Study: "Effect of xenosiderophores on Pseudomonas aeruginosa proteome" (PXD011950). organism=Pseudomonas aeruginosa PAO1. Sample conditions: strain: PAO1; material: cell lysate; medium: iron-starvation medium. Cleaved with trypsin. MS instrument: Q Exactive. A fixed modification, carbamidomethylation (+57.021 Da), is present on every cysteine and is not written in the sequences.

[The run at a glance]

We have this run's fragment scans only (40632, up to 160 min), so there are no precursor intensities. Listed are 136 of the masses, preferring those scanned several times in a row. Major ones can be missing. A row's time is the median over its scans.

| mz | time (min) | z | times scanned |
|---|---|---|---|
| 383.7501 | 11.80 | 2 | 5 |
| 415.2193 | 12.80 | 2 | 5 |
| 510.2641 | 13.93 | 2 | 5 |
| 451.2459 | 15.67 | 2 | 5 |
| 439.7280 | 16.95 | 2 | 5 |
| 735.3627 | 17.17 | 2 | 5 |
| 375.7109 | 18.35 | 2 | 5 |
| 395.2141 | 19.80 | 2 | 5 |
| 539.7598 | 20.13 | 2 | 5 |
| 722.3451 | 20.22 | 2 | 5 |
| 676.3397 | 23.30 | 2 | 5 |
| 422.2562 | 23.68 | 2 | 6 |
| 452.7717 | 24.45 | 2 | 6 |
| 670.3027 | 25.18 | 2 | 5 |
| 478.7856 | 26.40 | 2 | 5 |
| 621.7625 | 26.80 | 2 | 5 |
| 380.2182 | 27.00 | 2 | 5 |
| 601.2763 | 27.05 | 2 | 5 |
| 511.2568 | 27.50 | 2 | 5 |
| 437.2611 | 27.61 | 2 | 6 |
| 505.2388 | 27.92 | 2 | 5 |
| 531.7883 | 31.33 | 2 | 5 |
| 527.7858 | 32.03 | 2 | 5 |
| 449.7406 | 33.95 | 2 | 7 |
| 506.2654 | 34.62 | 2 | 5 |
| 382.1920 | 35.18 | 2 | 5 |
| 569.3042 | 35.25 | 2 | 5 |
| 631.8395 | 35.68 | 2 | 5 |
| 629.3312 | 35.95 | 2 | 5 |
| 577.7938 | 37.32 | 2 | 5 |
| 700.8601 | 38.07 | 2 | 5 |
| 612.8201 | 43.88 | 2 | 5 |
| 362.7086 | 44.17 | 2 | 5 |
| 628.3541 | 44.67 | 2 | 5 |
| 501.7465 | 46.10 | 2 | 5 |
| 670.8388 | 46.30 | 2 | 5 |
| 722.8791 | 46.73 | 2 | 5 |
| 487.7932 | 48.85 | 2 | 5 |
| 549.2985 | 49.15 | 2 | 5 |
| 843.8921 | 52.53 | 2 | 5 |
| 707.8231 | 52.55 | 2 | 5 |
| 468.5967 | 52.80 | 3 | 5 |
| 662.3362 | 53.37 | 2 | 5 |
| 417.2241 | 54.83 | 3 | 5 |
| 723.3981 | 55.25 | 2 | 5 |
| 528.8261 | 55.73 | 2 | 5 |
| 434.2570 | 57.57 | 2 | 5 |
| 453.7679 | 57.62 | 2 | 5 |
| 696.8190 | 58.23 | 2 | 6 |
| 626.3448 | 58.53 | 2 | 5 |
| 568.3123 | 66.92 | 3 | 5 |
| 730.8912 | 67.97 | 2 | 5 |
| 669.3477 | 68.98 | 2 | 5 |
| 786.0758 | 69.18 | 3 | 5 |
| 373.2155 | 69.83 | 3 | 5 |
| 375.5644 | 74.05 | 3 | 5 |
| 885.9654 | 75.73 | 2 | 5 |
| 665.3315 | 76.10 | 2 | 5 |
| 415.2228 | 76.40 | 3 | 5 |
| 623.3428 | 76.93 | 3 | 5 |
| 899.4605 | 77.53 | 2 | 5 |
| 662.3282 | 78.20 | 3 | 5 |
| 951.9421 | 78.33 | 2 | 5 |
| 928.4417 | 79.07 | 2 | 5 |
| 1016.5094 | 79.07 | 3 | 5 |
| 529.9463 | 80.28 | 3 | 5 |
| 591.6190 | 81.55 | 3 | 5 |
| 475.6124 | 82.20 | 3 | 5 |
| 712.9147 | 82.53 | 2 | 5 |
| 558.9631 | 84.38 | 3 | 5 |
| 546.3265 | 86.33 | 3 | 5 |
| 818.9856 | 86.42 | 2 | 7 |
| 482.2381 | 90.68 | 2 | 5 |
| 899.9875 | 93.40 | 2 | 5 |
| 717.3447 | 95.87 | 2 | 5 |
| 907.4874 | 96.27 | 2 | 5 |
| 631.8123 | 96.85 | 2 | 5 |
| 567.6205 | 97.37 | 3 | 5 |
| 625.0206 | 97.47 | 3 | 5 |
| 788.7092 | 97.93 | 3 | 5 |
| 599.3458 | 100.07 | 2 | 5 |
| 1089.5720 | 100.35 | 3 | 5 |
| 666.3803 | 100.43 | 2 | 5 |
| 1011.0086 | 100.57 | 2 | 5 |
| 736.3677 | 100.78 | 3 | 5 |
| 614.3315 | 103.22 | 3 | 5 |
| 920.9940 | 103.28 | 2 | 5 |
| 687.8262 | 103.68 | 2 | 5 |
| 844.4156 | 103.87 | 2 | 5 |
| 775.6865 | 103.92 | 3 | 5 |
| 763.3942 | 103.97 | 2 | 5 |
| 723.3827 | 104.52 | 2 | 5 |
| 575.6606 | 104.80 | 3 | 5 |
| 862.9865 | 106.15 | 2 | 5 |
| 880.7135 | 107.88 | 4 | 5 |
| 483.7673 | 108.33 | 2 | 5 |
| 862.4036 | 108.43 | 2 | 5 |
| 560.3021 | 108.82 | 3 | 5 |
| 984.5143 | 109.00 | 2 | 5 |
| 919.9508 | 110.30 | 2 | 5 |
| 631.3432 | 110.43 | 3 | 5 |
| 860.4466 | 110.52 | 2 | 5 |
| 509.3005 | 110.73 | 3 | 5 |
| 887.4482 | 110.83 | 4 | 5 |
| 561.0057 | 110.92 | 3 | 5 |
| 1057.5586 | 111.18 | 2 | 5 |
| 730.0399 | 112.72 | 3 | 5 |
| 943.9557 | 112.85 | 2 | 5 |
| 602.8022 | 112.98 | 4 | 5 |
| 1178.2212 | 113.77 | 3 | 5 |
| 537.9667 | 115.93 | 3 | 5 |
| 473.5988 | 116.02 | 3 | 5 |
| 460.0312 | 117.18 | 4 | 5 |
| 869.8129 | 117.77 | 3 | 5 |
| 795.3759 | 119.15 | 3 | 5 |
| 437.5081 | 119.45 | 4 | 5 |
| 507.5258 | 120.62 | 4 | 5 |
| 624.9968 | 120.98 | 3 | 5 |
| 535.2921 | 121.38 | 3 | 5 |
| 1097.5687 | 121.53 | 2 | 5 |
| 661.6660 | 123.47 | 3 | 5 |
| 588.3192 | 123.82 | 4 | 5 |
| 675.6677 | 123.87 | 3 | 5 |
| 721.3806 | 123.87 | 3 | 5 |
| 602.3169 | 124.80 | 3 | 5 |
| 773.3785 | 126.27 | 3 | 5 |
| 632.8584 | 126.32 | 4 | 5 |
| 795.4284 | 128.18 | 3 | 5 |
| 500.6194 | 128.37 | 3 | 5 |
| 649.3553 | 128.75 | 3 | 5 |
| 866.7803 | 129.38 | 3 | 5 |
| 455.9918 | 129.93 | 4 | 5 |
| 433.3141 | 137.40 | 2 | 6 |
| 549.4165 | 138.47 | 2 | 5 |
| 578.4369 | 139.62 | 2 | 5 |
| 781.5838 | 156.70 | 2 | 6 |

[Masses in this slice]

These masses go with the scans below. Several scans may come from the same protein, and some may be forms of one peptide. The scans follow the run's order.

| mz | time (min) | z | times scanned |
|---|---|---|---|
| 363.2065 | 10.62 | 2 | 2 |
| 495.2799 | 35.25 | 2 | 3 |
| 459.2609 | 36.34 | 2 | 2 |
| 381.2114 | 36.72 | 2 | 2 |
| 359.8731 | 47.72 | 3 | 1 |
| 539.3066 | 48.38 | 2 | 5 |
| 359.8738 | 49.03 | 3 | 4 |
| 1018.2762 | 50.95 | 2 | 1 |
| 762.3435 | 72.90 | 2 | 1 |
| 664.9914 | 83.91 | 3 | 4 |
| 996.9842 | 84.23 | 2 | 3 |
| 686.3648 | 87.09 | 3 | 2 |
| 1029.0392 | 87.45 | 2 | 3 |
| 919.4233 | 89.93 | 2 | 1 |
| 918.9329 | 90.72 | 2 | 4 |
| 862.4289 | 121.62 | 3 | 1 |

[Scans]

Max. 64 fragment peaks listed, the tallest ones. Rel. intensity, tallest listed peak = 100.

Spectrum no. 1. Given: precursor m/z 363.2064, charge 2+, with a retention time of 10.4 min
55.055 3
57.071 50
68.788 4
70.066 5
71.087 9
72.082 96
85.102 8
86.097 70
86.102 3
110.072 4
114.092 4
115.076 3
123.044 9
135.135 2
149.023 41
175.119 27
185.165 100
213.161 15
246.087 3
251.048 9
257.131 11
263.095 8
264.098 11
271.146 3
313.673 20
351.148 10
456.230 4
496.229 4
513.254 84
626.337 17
Match: VLGGSHR (highly likely)
Peak annotations: [(72.082, "V immonium"), (86.097, "L/I immonium"), (110.072, "H immonium"), (175.119, "y1+"), (185.165, "a2+"), (213.161, "b2+"), (257.131, "y5++"), (313.673, "y6++"), (456.230, "y4+"), (496.229, "y5-NH3+"), (513.254, "y5+"), (626.337, "y6+")]

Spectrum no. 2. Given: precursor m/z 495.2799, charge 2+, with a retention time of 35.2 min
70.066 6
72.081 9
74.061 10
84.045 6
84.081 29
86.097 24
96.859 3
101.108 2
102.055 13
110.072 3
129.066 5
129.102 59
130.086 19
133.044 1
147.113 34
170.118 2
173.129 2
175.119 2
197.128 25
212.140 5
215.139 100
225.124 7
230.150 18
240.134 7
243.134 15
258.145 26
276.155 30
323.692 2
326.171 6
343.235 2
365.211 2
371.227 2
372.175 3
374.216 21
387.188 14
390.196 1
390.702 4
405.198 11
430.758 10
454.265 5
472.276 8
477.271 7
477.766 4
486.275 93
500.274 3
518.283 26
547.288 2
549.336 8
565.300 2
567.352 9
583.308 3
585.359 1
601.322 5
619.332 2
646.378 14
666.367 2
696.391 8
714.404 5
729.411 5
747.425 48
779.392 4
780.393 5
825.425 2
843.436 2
Match: EITKLEEK (highly likely)
Peak annotations: [(74.061, "T immonium"), (84.045, "E-H2O immonium"), (84.081, "K-NH3 immonium"), (86.097, "L/I immonium"), (101.108, "K immonium"), (102.055, "a1+"), (129.102, "y1-H2O+"), (130.086, "y1-NH3+"), (147.113, "y1+"), (212.140, "int(TK-H2O)"), (215.139, "a2+"), (225.124, "b2-H2O+"), (230.150, "int(TK)"), (243.134, "b2+"), (258.145, "y2-H2O+"), (276.155, "y2+"), (323.692, "y5++"), (326.171, "b3-H2O+"), (343.235, "int(ITK)"), (365.211, "y6-H2O++"), (371.227, "int(KLE)"), (372.175, "int(LEE)"), (374.216, "y6++"), (387.188, "y3-H2O+"), (405.198, "y3+"), (430.758, "y7++"), (454.265, "b4-H2O+"), (472.276, "b4+"), (486.275, "precursor-H2O++"), (500.274, "y4-H2O+"), (518.283, "y4+"), (567.352, "b5-H2O+"), (585.359, "b5+"), (646.378, "y5+"), (696.391, "b6-H2O+"), (714.404, "b6+"), (729.411, "y6-H2O+"), (747.425, "y6+")]

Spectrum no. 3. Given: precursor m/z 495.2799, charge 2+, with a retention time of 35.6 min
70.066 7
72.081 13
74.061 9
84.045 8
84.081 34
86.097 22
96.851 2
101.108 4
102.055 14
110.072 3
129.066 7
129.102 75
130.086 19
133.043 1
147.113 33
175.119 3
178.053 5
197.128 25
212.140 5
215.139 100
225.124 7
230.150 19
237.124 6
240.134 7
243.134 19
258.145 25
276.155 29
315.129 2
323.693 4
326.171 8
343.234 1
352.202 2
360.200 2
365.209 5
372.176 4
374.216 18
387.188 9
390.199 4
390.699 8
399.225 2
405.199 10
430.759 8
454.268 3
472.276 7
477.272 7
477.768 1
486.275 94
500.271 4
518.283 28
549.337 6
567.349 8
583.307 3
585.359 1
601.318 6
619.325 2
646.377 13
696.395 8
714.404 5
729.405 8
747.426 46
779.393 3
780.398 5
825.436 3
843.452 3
The same precursor as scan 2 and at about the same time. Shared peaks include that scan's y2+, y3+, y4+, y5+, y5++, y6+, y6++ and y7++.
Match: EITKLEEK (highly likely)
Peak annotations: [(74.061, "T immonium"), (84.045, "E-H2O immonium"), (84.081, "K-NH3 immonium"), (86.097, "L/I immonium"), (101.108, "K immonium"), (102.055, "a1+"), (129.102, "y1-H2O+"), (130.086, "y1-NH3+"), (147.113, "y1+"), (212.140, "int(TK-H2O)"), (215.139, "a2+"), (225.124, "b2-H2O+"), (230.150, "int(TK)"), (243.134, "b2+"), (258.145, "y2-H2O+"), (276.155, "y2+"), (323.693, "y5++"), (326.171, "b3-H2O+"), (343.234, "int(ITK)"), (365.209, "y6-H2O++"), (372.176, "int(LEE)"), (374.216, "y6++"), (387.188, "y3-H2O+"), (405.199, "y3+"), (430.759, "y7++"), (454.268, "b4-H2O+"), (472.276, "b4+"), (486.275, "precursor-H2O++"), (500.271, "y4-H2O+"), (518.283, "y4+"), (567.349, "b5-H2O+"), (585.359, "b5+"), (646.377, "y5+"), (696.395, "b6-H2O+"), (714.404, "b6+"), (747.426, "y6+"), (825.436, "b7-H2O+"), (843.452, "b7+")]

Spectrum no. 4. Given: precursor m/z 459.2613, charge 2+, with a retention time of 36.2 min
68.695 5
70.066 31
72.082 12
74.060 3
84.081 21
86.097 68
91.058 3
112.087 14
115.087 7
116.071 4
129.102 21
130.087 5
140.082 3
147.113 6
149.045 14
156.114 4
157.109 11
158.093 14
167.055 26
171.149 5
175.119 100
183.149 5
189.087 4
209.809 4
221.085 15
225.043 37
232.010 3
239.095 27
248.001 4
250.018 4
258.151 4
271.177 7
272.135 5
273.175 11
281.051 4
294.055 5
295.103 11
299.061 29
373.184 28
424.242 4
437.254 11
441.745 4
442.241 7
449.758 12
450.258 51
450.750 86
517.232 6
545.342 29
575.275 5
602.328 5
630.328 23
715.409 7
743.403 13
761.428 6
Match: RTDGSIIR (almost certain)
Peak annotations: [(74.060, "T immonium"), (86.097, "L/I immonium"), (112.087, "R-NH3 immonium"), (157.109, "y1-H2O+"), (158.093, "y1-NH3+"), (175.119, "y1+"), (271.177, "y2-NH3+"), (273.175, "y5++"), (373.184, "b3+"), (450.258, "precursor-H2O++"), (450.750, "precursor-NH3++"), (517.232, "b5+"), (545.342, "y5+"), (602.328, "a6+"), (630.328, "b6+"), (715.409, "a7+"), (743.403, "b7+"), (761.428, "y7+")]

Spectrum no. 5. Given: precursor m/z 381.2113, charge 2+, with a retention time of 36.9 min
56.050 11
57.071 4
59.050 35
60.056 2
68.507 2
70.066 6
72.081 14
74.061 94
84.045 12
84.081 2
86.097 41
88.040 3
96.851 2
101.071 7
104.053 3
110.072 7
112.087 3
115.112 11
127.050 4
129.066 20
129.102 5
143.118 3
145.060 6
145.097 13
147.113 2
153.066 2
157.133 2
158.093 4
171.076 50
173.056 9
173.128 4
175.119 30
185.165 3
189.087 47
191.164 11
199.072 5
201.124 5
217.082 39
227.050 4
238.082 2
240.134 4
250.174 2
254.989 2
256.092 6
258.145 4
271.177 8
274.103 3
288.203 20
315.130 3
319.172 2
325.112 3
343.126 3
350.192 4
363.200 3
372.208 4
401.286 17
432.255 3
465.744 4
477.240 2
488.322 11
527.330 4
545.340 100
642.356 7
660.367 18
Compared with scan 4, this peptide measures about 156.10 Da lighter. Recurring here: scan 4's y1+ and y5+. Moved by the same mass: that scan's b3+ to 217.082 (b2+ here).
Match: TDGSIIR (almost certain)
Peak annotations: [(74.061, "a1+"), (86.097, "L/I immonium"), (88.040, "D immonium"), (112.087, "R-NH3 immonium"), (127.050, "int(GS-H2O)"), (145.060, "int(GS)"), (158.093, "y1-NH3+"), (173.056, "int(DG)"), (173.128, "int(SI-CO)"), (175.119, "y1+"), (189.087, "a2+"), (199.072, "b2-H2O+"), (201.124, "int(SI)"), (217.082, "b2+"), (240.134, "int(GSI-H2O)"), (256.092, "b3-H2O+"), (258.145, "int(GSI)"), (271.177, "y2-NH3+"), (274.103, "b3+"), (288.203, "y2+"), (343.126, "b4-H2O+"), (372.208, "precursor-H2O++"), (401.286, "y3+"), (488.322, "y4+"), (527.330, "y5-H2O+"), (545.340, "y5+"), (642.356, "y6-H2O+"), (660.367, "y6+")]

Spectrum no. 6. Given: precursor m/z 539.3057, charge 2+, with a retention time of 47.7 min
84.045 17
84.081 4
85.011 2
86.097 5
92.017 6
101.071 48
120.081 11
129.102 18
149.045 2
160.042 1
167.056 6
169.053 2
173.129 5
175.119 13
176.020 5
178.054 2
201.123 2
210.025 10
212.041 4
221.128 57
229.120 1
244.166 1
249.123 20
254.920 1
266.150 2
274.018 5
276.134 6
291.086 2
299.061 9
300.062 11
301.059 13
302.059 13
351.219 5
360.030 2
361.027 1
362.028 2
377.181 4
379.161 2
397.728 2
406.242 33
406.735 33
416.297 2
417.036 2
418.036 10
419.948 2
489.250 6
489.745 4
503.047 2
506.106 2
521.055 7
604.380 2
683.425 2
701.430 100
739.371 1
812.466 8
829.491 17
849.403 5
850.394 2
Match: TFQPSTLKR (almost certain)
Peak annotations: [(84.045, "Q-NH3 immonium"), (84.081, "K-NH3 immonium"), (86.097, "L/I immonium"), (101.071, "Q immonium"), (120.081, "F immonium"), (175.119, "y1+"), (221.128, "a2+"), (249.123, "b2+"), (276.134, "int(FQ)"), (351.219, "y6++"), (377.181, "b3+"), (406.242, "y7-H2O++"), (406.735, "y7-NH3++"), (416.297, "y3+"), (604.380, "y5+"), (683.425, "y6-H2O+"), (701.430, "y6+"), (812.466, "y7-NH3+"), (829.491, "y7+")]

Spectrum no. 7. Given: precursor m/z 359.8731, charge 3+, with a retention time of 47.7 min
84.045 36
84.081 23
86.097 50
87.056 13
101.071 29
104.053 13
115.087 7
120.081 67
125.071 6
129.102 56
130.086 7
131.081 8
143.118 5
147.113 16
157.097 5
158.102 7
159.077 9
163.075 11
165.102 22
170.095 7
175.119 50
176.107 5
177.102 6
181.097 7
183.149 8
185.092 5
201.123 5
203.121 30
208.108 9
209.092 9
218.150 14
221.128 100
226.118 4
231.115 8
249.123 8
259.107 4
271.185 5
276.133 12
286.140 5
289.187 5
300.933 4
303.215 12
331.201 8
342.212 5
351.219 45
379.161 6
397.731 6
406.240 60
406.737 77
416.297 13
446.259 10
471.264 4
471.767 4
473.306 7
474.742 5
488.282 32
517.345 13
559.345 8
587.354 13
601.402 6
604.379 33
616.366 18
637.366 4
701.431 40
Same neutral mass as scan 6, at another charge and at about the same time. Recurring here: that scan's b2+, y1+, y3+, y5+, y6+ and y6++.
Match: TFQPSTLKR (almost certain)
Peak annotations: [(84.045, "Q-NH3 immonium"), (84.081, "K-NH3 immonium"), (86.097, "L/I immonium"), (101.071, "Q immonium"), (120.081, "F immonium"), (157.097, "int(PS-CO)"), (175.119, "y1+"), (185.092, "int(PS)"), (221.128, "a2+"), (226.118, "int(QP)"), (231.115, "b2-H2O+"), (249.123, "b2+"), (276.133, "int(FQ)"), (286.140, "int(PST)"), (303.215, "y2+"), (342.212, "y6-H2O++"), (351.219, "y6++"), (406.240, "y7-H2O++"), (406.737, "y7-NH3++"), (416.297, "y3+"), (517.345, "y4+"), (587.354, "y5-NH3+"), (604.379, "y5+"), (701.431, "y6+")]

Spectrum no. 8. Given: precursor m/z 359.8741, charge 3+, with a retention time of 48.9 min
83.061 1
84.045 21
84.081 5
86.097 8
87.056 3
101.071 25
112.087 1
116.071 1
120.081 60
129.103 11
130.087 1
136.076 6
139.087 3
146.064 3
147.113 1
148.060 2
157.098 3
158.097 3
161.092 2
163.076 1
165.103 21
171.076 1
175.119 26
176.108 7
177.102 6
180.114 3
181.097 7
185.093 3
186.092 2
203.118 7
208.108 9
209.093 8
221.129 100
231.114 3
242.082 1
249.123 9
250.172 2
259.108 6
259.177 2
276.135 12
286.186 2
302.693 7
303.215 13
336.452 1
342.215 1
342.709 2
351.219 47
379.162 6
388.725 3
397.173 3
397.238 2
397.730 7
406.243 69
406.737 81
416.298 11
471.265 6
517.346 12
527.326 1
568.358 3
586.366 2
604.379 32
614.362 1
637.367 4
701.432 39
The same precursor as scan 7. Shared peaks include that scan's b2+, y1+, y2+, y3+, y4+, y5+, y6+ and y6++.
Match: TFQPSTLKR (almost certain)
Peak annotations: [(84.045, "Q-NH3 immonium"), (84.081, "K-NH3 immonium"), (86.097, "L/I immonium"), (101.071, "Q immonium"), (112.087, "R-NH3 immonium"), (120.081, "F immonium"), (157.098, "int(PS-CO)"), (175.119, "y1+"), (185.093, "int(PS)"), (221.129, "a2+"), (231.114, "b2-H2O+"), (249.123, "b2+"), (250.172, "y4-H2O++"), (259.177, "y4++"), (276.135, "int(FQ)"), (286.186, "y2-NH3+"), (302.693, "y5++"), (303.215, "y2+"), (342.215, "y6-H2O++"), (342.709, "y6-NH3++"), (351.219, "y6++"), (406.243, "y7-H2O++"), (406.737, "y7-NH3++"), (416.298, "y3+"), (517.346, "y4+"), (586.366, "y5-H2O+"), (604.379, "y5+"), (701.432, "y6+")]

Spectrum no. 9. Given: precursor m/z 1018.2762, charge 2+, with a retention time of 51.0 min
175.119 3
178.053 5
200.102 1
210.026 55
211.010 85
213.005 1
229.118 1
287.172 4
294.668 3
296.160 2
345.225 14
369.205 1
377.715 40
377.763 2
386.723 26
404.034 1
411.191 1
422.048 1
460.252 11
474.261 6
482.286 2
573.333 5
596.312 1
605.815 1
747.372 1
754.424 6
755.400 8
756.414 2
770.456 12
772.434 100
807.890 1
Match: unknown

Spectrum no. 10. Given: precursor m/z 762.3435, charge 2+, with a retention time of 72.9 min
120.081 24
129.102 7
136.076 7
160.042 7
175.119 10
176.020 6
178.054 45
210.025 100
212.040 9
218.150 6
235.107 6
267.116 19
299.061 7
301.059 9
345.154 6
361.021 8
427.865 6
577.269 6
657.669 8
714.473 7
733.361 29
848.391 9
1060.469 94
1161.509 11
Match: FSQTPDDGVCELR (almost certain)
Peak annotations: [(120.081, "F immonium"), (175.119, "y1+"), (235.107, "b2+"), (345.154, "b3-H2O+"), (577.269, "y4+"), (733.361, "y6+"), (848.391, "y7+"), (1060.469, "y9+"), (1161.509, "y10+")]

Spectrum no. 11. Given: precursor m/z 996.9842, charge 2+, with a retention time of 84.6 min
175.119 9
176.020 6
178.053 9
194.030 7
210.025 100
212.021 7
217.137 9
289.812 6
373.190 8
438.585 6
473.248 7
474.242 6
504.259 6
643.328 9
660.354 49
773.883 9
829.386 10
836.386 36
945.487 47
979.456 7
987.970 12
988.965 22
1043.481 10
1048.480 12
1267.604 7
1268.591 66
Match: MIQTQSMLDVADNSGARR (highly likely)
Peak annotations: [(175.119, "y1+"), (217.137, "a2+"), (373.190, "b3+"), (473.248, "y9++"), (474.242, "b4+"), (643.328, "y6-NH3+"), (660.354, "y6+"), (829.386, "y8-NH3+"), (945.487, "y9+"), (987.970, "precursor-H2O++"), (1043.481, "y10-NH3+"), (1048.480, "b9+")]

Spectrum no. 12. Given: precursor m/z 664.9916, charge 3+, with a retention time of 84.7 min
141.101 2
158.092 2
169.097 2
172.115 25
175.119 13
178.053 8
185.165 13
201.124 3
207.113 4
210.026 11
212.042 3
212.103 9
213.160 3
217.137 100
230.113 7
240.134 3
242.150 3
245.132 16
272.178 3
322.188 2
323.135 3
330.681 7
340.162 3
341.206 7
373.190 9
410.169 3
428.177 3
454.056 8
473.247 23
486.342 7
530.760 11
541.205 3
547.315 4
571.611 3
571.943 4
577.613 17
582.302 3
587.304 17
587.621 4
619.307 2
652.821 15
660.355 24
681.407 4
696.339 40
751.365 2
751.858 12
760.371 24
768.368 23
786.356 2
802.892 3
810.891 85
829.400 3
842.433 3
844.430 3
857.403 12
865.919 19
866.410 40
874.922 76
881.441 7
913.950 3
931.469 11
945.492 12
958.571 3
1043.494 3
The same neutral mass as scan 11, in a different charge state and at about the same time. Shared peaks include scan 11's b3+, y1+, y6+, y9+ and y9++.
Match: MIQTQSMLDVADNSGARR (almost certain)
Peak annotations: [(158.092, "y1-NH3+"), (175.119, "y1+"), (212.103, "int(QT-H2O)"), (217.137, "a2+"), (230.113, "int(QT)"), (242.150, "int(IQ)"), (245.132, "b2+"), (330.681, "y6++"), (373.190, "b3+"), (473.247, "y9++"), (530.760, "y10++"), (587.304, "y11++"), (652.821, "y12++"), (660.355, "y6+"), (696.339, "y13++"), (751.365, "y14-H2O++"), (751.858, "y14-NH3++"), (760.371, "y14++"), (810.891, "y15++"), (829.400, "y8-NH3+"), (865.919, "y16-H2O++"), (866.410, "y16-NH3++"), (874.922, "y16++"), (931.469, "y17++"), (945.492, "y9+"), (1043.494, "y10-NH3+")]

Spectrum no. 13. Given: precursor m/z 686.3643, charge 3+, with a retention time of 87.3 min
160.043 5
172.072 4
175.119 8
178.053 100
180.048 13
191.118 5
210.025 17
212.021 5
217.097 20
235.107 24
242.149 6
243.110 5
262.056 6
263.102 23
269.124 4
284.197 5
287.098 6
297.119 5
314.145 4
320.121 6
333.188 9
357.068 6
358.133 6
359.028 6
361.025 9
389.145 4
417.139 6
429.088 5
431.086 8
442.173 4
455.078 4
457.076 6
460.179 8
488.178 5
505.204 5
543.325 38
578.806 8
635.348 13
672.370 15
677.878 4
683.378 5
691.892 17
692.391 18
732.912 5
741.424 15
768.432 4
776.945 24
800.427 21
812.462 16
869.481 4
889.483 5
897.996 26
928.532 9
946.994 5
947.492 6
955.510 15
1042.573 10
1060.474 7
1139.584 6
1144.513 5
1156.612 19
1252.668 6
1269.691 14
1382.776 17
Match: FDGNAAVLLNNKQEPIGTR (almost certain)
Peak annotations: [(172.072, "int(GN)"), (175.119, "y1+"), (235.107, "a2+"), (242.149, "int(AAV)"), (243.110, "int(GNA)"), (263.102, "b2+"), (284.197, "int(AVL)"), (287.098, "int(DGN)"), (314.145, "int(GNAA)"), (320.121, "b3+"), (333.188, "y3+"), (358.133, "int(DGNA)"), (417.139, "b4-NH3+"), (488.178, "b5-NH3+"), (505.204, "b5+"), (543.325, "y5+"), (578.806, "y10++"), (635.348, "y11++"), (672.370, "y6+"), (683.378, "y12-NH3++"), (691.892, "y12++"), (692.391, "y12++ iso1"), (732.912, "y13-NH3++"), (741.424, "y13++"), (768.432, "y14-NH3++"), (776.945, "y14++"), (800.427, "y7+"), (812.462, "y15++"), (869.481, "y16++"), (889.483, "y17-NH3++"), (897.996, "y17++"), (928.532, "y8+"), (946.994, "y18-NH3++"), (947.492, "y18-NH3++ iso1"), (955.510, "y18++"), (1042.573, "y9+"), (1139.584, "y10-NH3+"), (1156.612, "y10+"), (1252.668, "y11-NH3+"), (1269.691, "y11+"), (1382.776, "y12+")]

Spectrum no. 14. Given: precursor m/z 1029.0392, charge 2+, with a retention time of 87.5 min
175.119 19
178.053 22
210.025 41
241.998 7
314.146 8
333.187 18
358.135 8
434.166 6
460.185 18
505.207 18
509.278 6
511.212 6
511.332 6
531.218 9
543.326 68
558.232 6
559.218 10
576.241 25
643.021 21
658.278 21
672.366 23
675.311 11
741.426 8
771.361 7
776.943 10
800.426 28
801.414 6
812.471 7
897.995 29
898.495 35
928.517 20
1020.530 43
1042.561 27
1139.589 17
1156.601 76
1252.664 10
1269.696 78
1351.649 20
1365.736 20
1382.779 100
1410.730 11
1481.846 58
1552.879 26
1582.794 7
Same neutral mass as scan 13, in a different charge state and at about the same time. The peaks in common include scan 13's y9+, y10+, y11+, y12+, y13++, y14++, y15++ and y17++.
Match: FDGNAAVLLNNKQEPIGTR (almost certain)
Peak annotations: [(175.119, "y1+"), (314.146, "int(GNAA)"), (333.187, "y3+"), (358.135, "int(DGNA)"), (434.166, "b4+"), (505.207, "b5+"), (543.326, "y5+"), (558.232, "b6-H2O+"), (559.218, "b6-NH3+"), (576.241, "b6+"), (658.278, "b7-NH3+"), (672.366, "y6+"), (675.311, "b7+"), (741.426, "y13++"), (771.361, "b8-NH3+"), (776.943, "y14++"), (800.426, "y7+"), (812.471, "y15++"), (897.995, "y17++"), (898.495, "y17++ iso1"), (928.517, "y8+"), (1020.530, "precursor-NH3++"), (1042.561, "y9+"), (1139.589, "y10-NH3+"), (1156.601, "y10+"), (1252.664, "y11-NH3+"), (1269.696, "y11+"), (1365.736, "y12-NH3+"), (1382.779, "y12+"), (1481.846, "y13+"), (1552.879, "y14+")]

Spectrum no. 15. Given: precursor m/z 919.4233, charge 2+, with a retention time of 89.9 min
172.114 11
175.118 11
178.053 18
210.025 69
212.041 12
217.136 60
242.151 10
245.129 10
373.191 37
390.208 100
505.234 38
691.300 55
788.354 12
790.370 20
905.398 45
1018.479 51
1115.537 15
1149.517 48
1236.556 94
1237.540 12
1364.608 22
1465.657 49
Against scan 12, this peptide measures about 155.12 Da lighter. The peaks in common include scan 12's b2+, b3+ and y1+. Moved by the same mass: that scan's y6+ to 505.234 (y5+ here), y9+ to 790.370 (y8+ here).
Match: MIQTQSMLDVADN[Deamidated]SGAR (almost certain)
Peak annotations: [(175.118, "y1+"), (217.136, "a2+"), (242.151, "int(IQ)"), (245.129, "b2+"), (373.191, "b3+"), (390.208, "y4+"), (505.234, "y5+"), (691.300, "y7+"), (788.354, "y15-H2O++"), (790.370, "y8+"), (905.398, "y9+"), (1018.479, "y10+"), (1149.517, "y11+"), (1236.556, "y12+"), (1364.608, "y13+"), (1465.657, "y14+")]

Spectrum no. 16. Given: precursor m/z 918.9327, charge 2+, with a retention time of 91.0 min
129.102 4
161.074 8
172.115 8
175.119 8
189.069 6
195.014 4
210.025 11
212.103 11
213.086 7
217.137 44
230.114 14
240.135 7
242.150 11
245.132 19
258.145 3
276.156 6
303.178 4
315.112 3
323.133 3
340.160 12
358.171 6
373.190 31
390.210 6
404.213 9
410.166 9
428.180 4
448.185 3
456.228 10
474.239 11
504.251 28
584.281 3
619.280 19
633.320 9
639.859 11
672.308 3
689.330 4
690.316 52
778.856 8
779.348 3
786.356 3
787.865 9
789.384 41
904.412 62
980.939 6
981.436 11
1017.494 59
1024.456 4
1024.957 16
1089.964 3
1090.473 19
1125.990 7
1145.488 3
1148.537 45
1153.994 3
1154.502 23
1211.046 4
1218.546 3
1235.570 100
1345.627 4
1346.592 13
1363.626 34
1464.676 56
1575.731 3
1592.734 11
Relative to scan 15, this peptide measures about 0.98 Da lighter. Shared peaks include that scan's b2+, b3+, y1+ and y4+. Moved by the same mass: scan 15's y5+ to 504.251, y7+ to 690.316, y8+ to 789.384, y9+ to 904.412, y10+ to 1017.494.
Match: MIQTQSMLDVADNSGAR (almost certain)
Peak annotations: [(175.119, "y1+"), (212.103, "int(QT-H2O)"), (217.137, "a2+"), (230.114, "int(QT)"), (242.150, "int(IQ)"), (245.132, "b2+"), (303.178, "y3+"), (340.160, "int(QTQ-H2O)"), (358.171, "int(QTQ)"), (373.190, "b3+"), (390.210, "y4+"), (448.185, "int(TQSM)"), (456.228, "b4-H2O+"), (474.239, "b4+"), (504.251, "y5+"), (584.281, "b5-H2O+"), (619.280, "y6+"), (672.308, "b6-NH3+"), (689.330, "b6+"), (690.316, "y7+"), (787.865, "y15-H2O++"), (789.384, "y8+"), (904.412, "y9+"), (1017.494, "y10+"), (1148.537, "y11+"), (1218.546, "y12-NH3+"), (1235.570, "y12+"), (1345.627, "y13-H2O+"), (1346.592, "y13-NH3+"), (1363.626, "y13+"), (1464.676, "y14+"), (1592.734, "y15+")]

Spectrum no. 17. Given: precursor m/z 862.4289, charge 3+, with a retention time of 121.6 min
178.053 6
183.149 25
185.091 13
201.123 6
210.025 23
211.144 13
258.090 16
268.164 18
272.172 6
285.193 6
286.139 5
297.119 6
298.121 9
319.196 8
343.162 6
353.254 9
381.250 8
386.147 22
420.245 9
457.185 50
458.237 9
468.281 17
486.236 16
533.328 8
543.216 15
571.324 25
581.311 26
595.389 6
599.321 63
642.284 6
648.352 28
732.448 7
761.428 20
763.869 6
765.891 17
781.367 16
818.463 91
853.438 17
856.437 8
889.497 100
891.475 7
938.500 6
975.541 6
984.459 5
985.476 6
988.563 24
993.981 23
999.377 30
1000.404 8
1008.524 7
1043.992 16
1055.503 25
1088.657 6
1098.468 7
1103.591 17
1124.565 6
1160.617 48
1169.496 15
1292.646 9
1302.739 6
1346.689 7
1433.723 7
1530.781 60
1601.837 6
Match: no reliable match

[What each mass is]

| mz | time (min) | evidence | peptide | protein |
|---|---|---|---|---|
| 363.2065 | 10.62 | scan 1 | VLGGSHR | rplN |
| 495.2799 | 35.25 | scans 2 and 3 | EITKLEEK | purA |
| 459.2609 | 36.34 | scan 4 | RTDGSIIR | rplN |
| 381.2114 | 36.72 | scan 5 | TDGSIIR | rplN |
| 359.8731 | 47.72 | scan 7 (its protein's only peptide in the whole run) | TFQPSTLKR | rpmH (rests on one peptide) |
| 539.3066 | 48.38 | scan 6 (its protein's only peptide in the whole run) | TFQPSTLKR | rpmH (rests on one peptide) |
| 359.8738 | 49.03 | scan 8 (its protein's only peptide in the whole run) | TFQPSTLKR | rpmH (rests on one peptide) |
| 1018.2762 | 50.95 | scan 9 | unassigned | - |
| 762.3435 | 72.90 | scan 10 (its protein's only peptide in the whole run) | FSQTPDDGVCELR | DUF2804 domain-containing protein (Q9HYQ3) (rests on one peptide) |
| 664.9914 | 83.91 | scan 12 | MIQTQSMLDVADNSGARR | rplN |
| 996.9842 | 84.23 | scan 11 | MIQTQSMLDVADNSGARR | rplN |
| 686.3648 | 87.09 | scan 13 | FDGNAAVLLNNKQEPIGTR | rplN |
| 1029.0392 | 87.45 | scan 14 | FDGNAAVLLNNKQEPIGTR | rplN |
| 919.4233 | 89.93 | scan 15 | MIQTQSMLDVADN[Deamidated]SGAR | rplN |
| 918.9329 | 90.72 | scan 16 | MIQTQSMLDVADNSGAR | rplN |
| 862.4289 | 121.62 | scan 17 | unassigned | - |

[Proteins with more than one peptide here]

- Scans 1, 4, 5, 11, 12, 13, 14, 15 and 16: 6 peptides of Large ribosomal subunit protein uL14 (rplN, Q9HWE5). These scans cover residues 1-18, 24-30 and 71-97 of its 122 residues.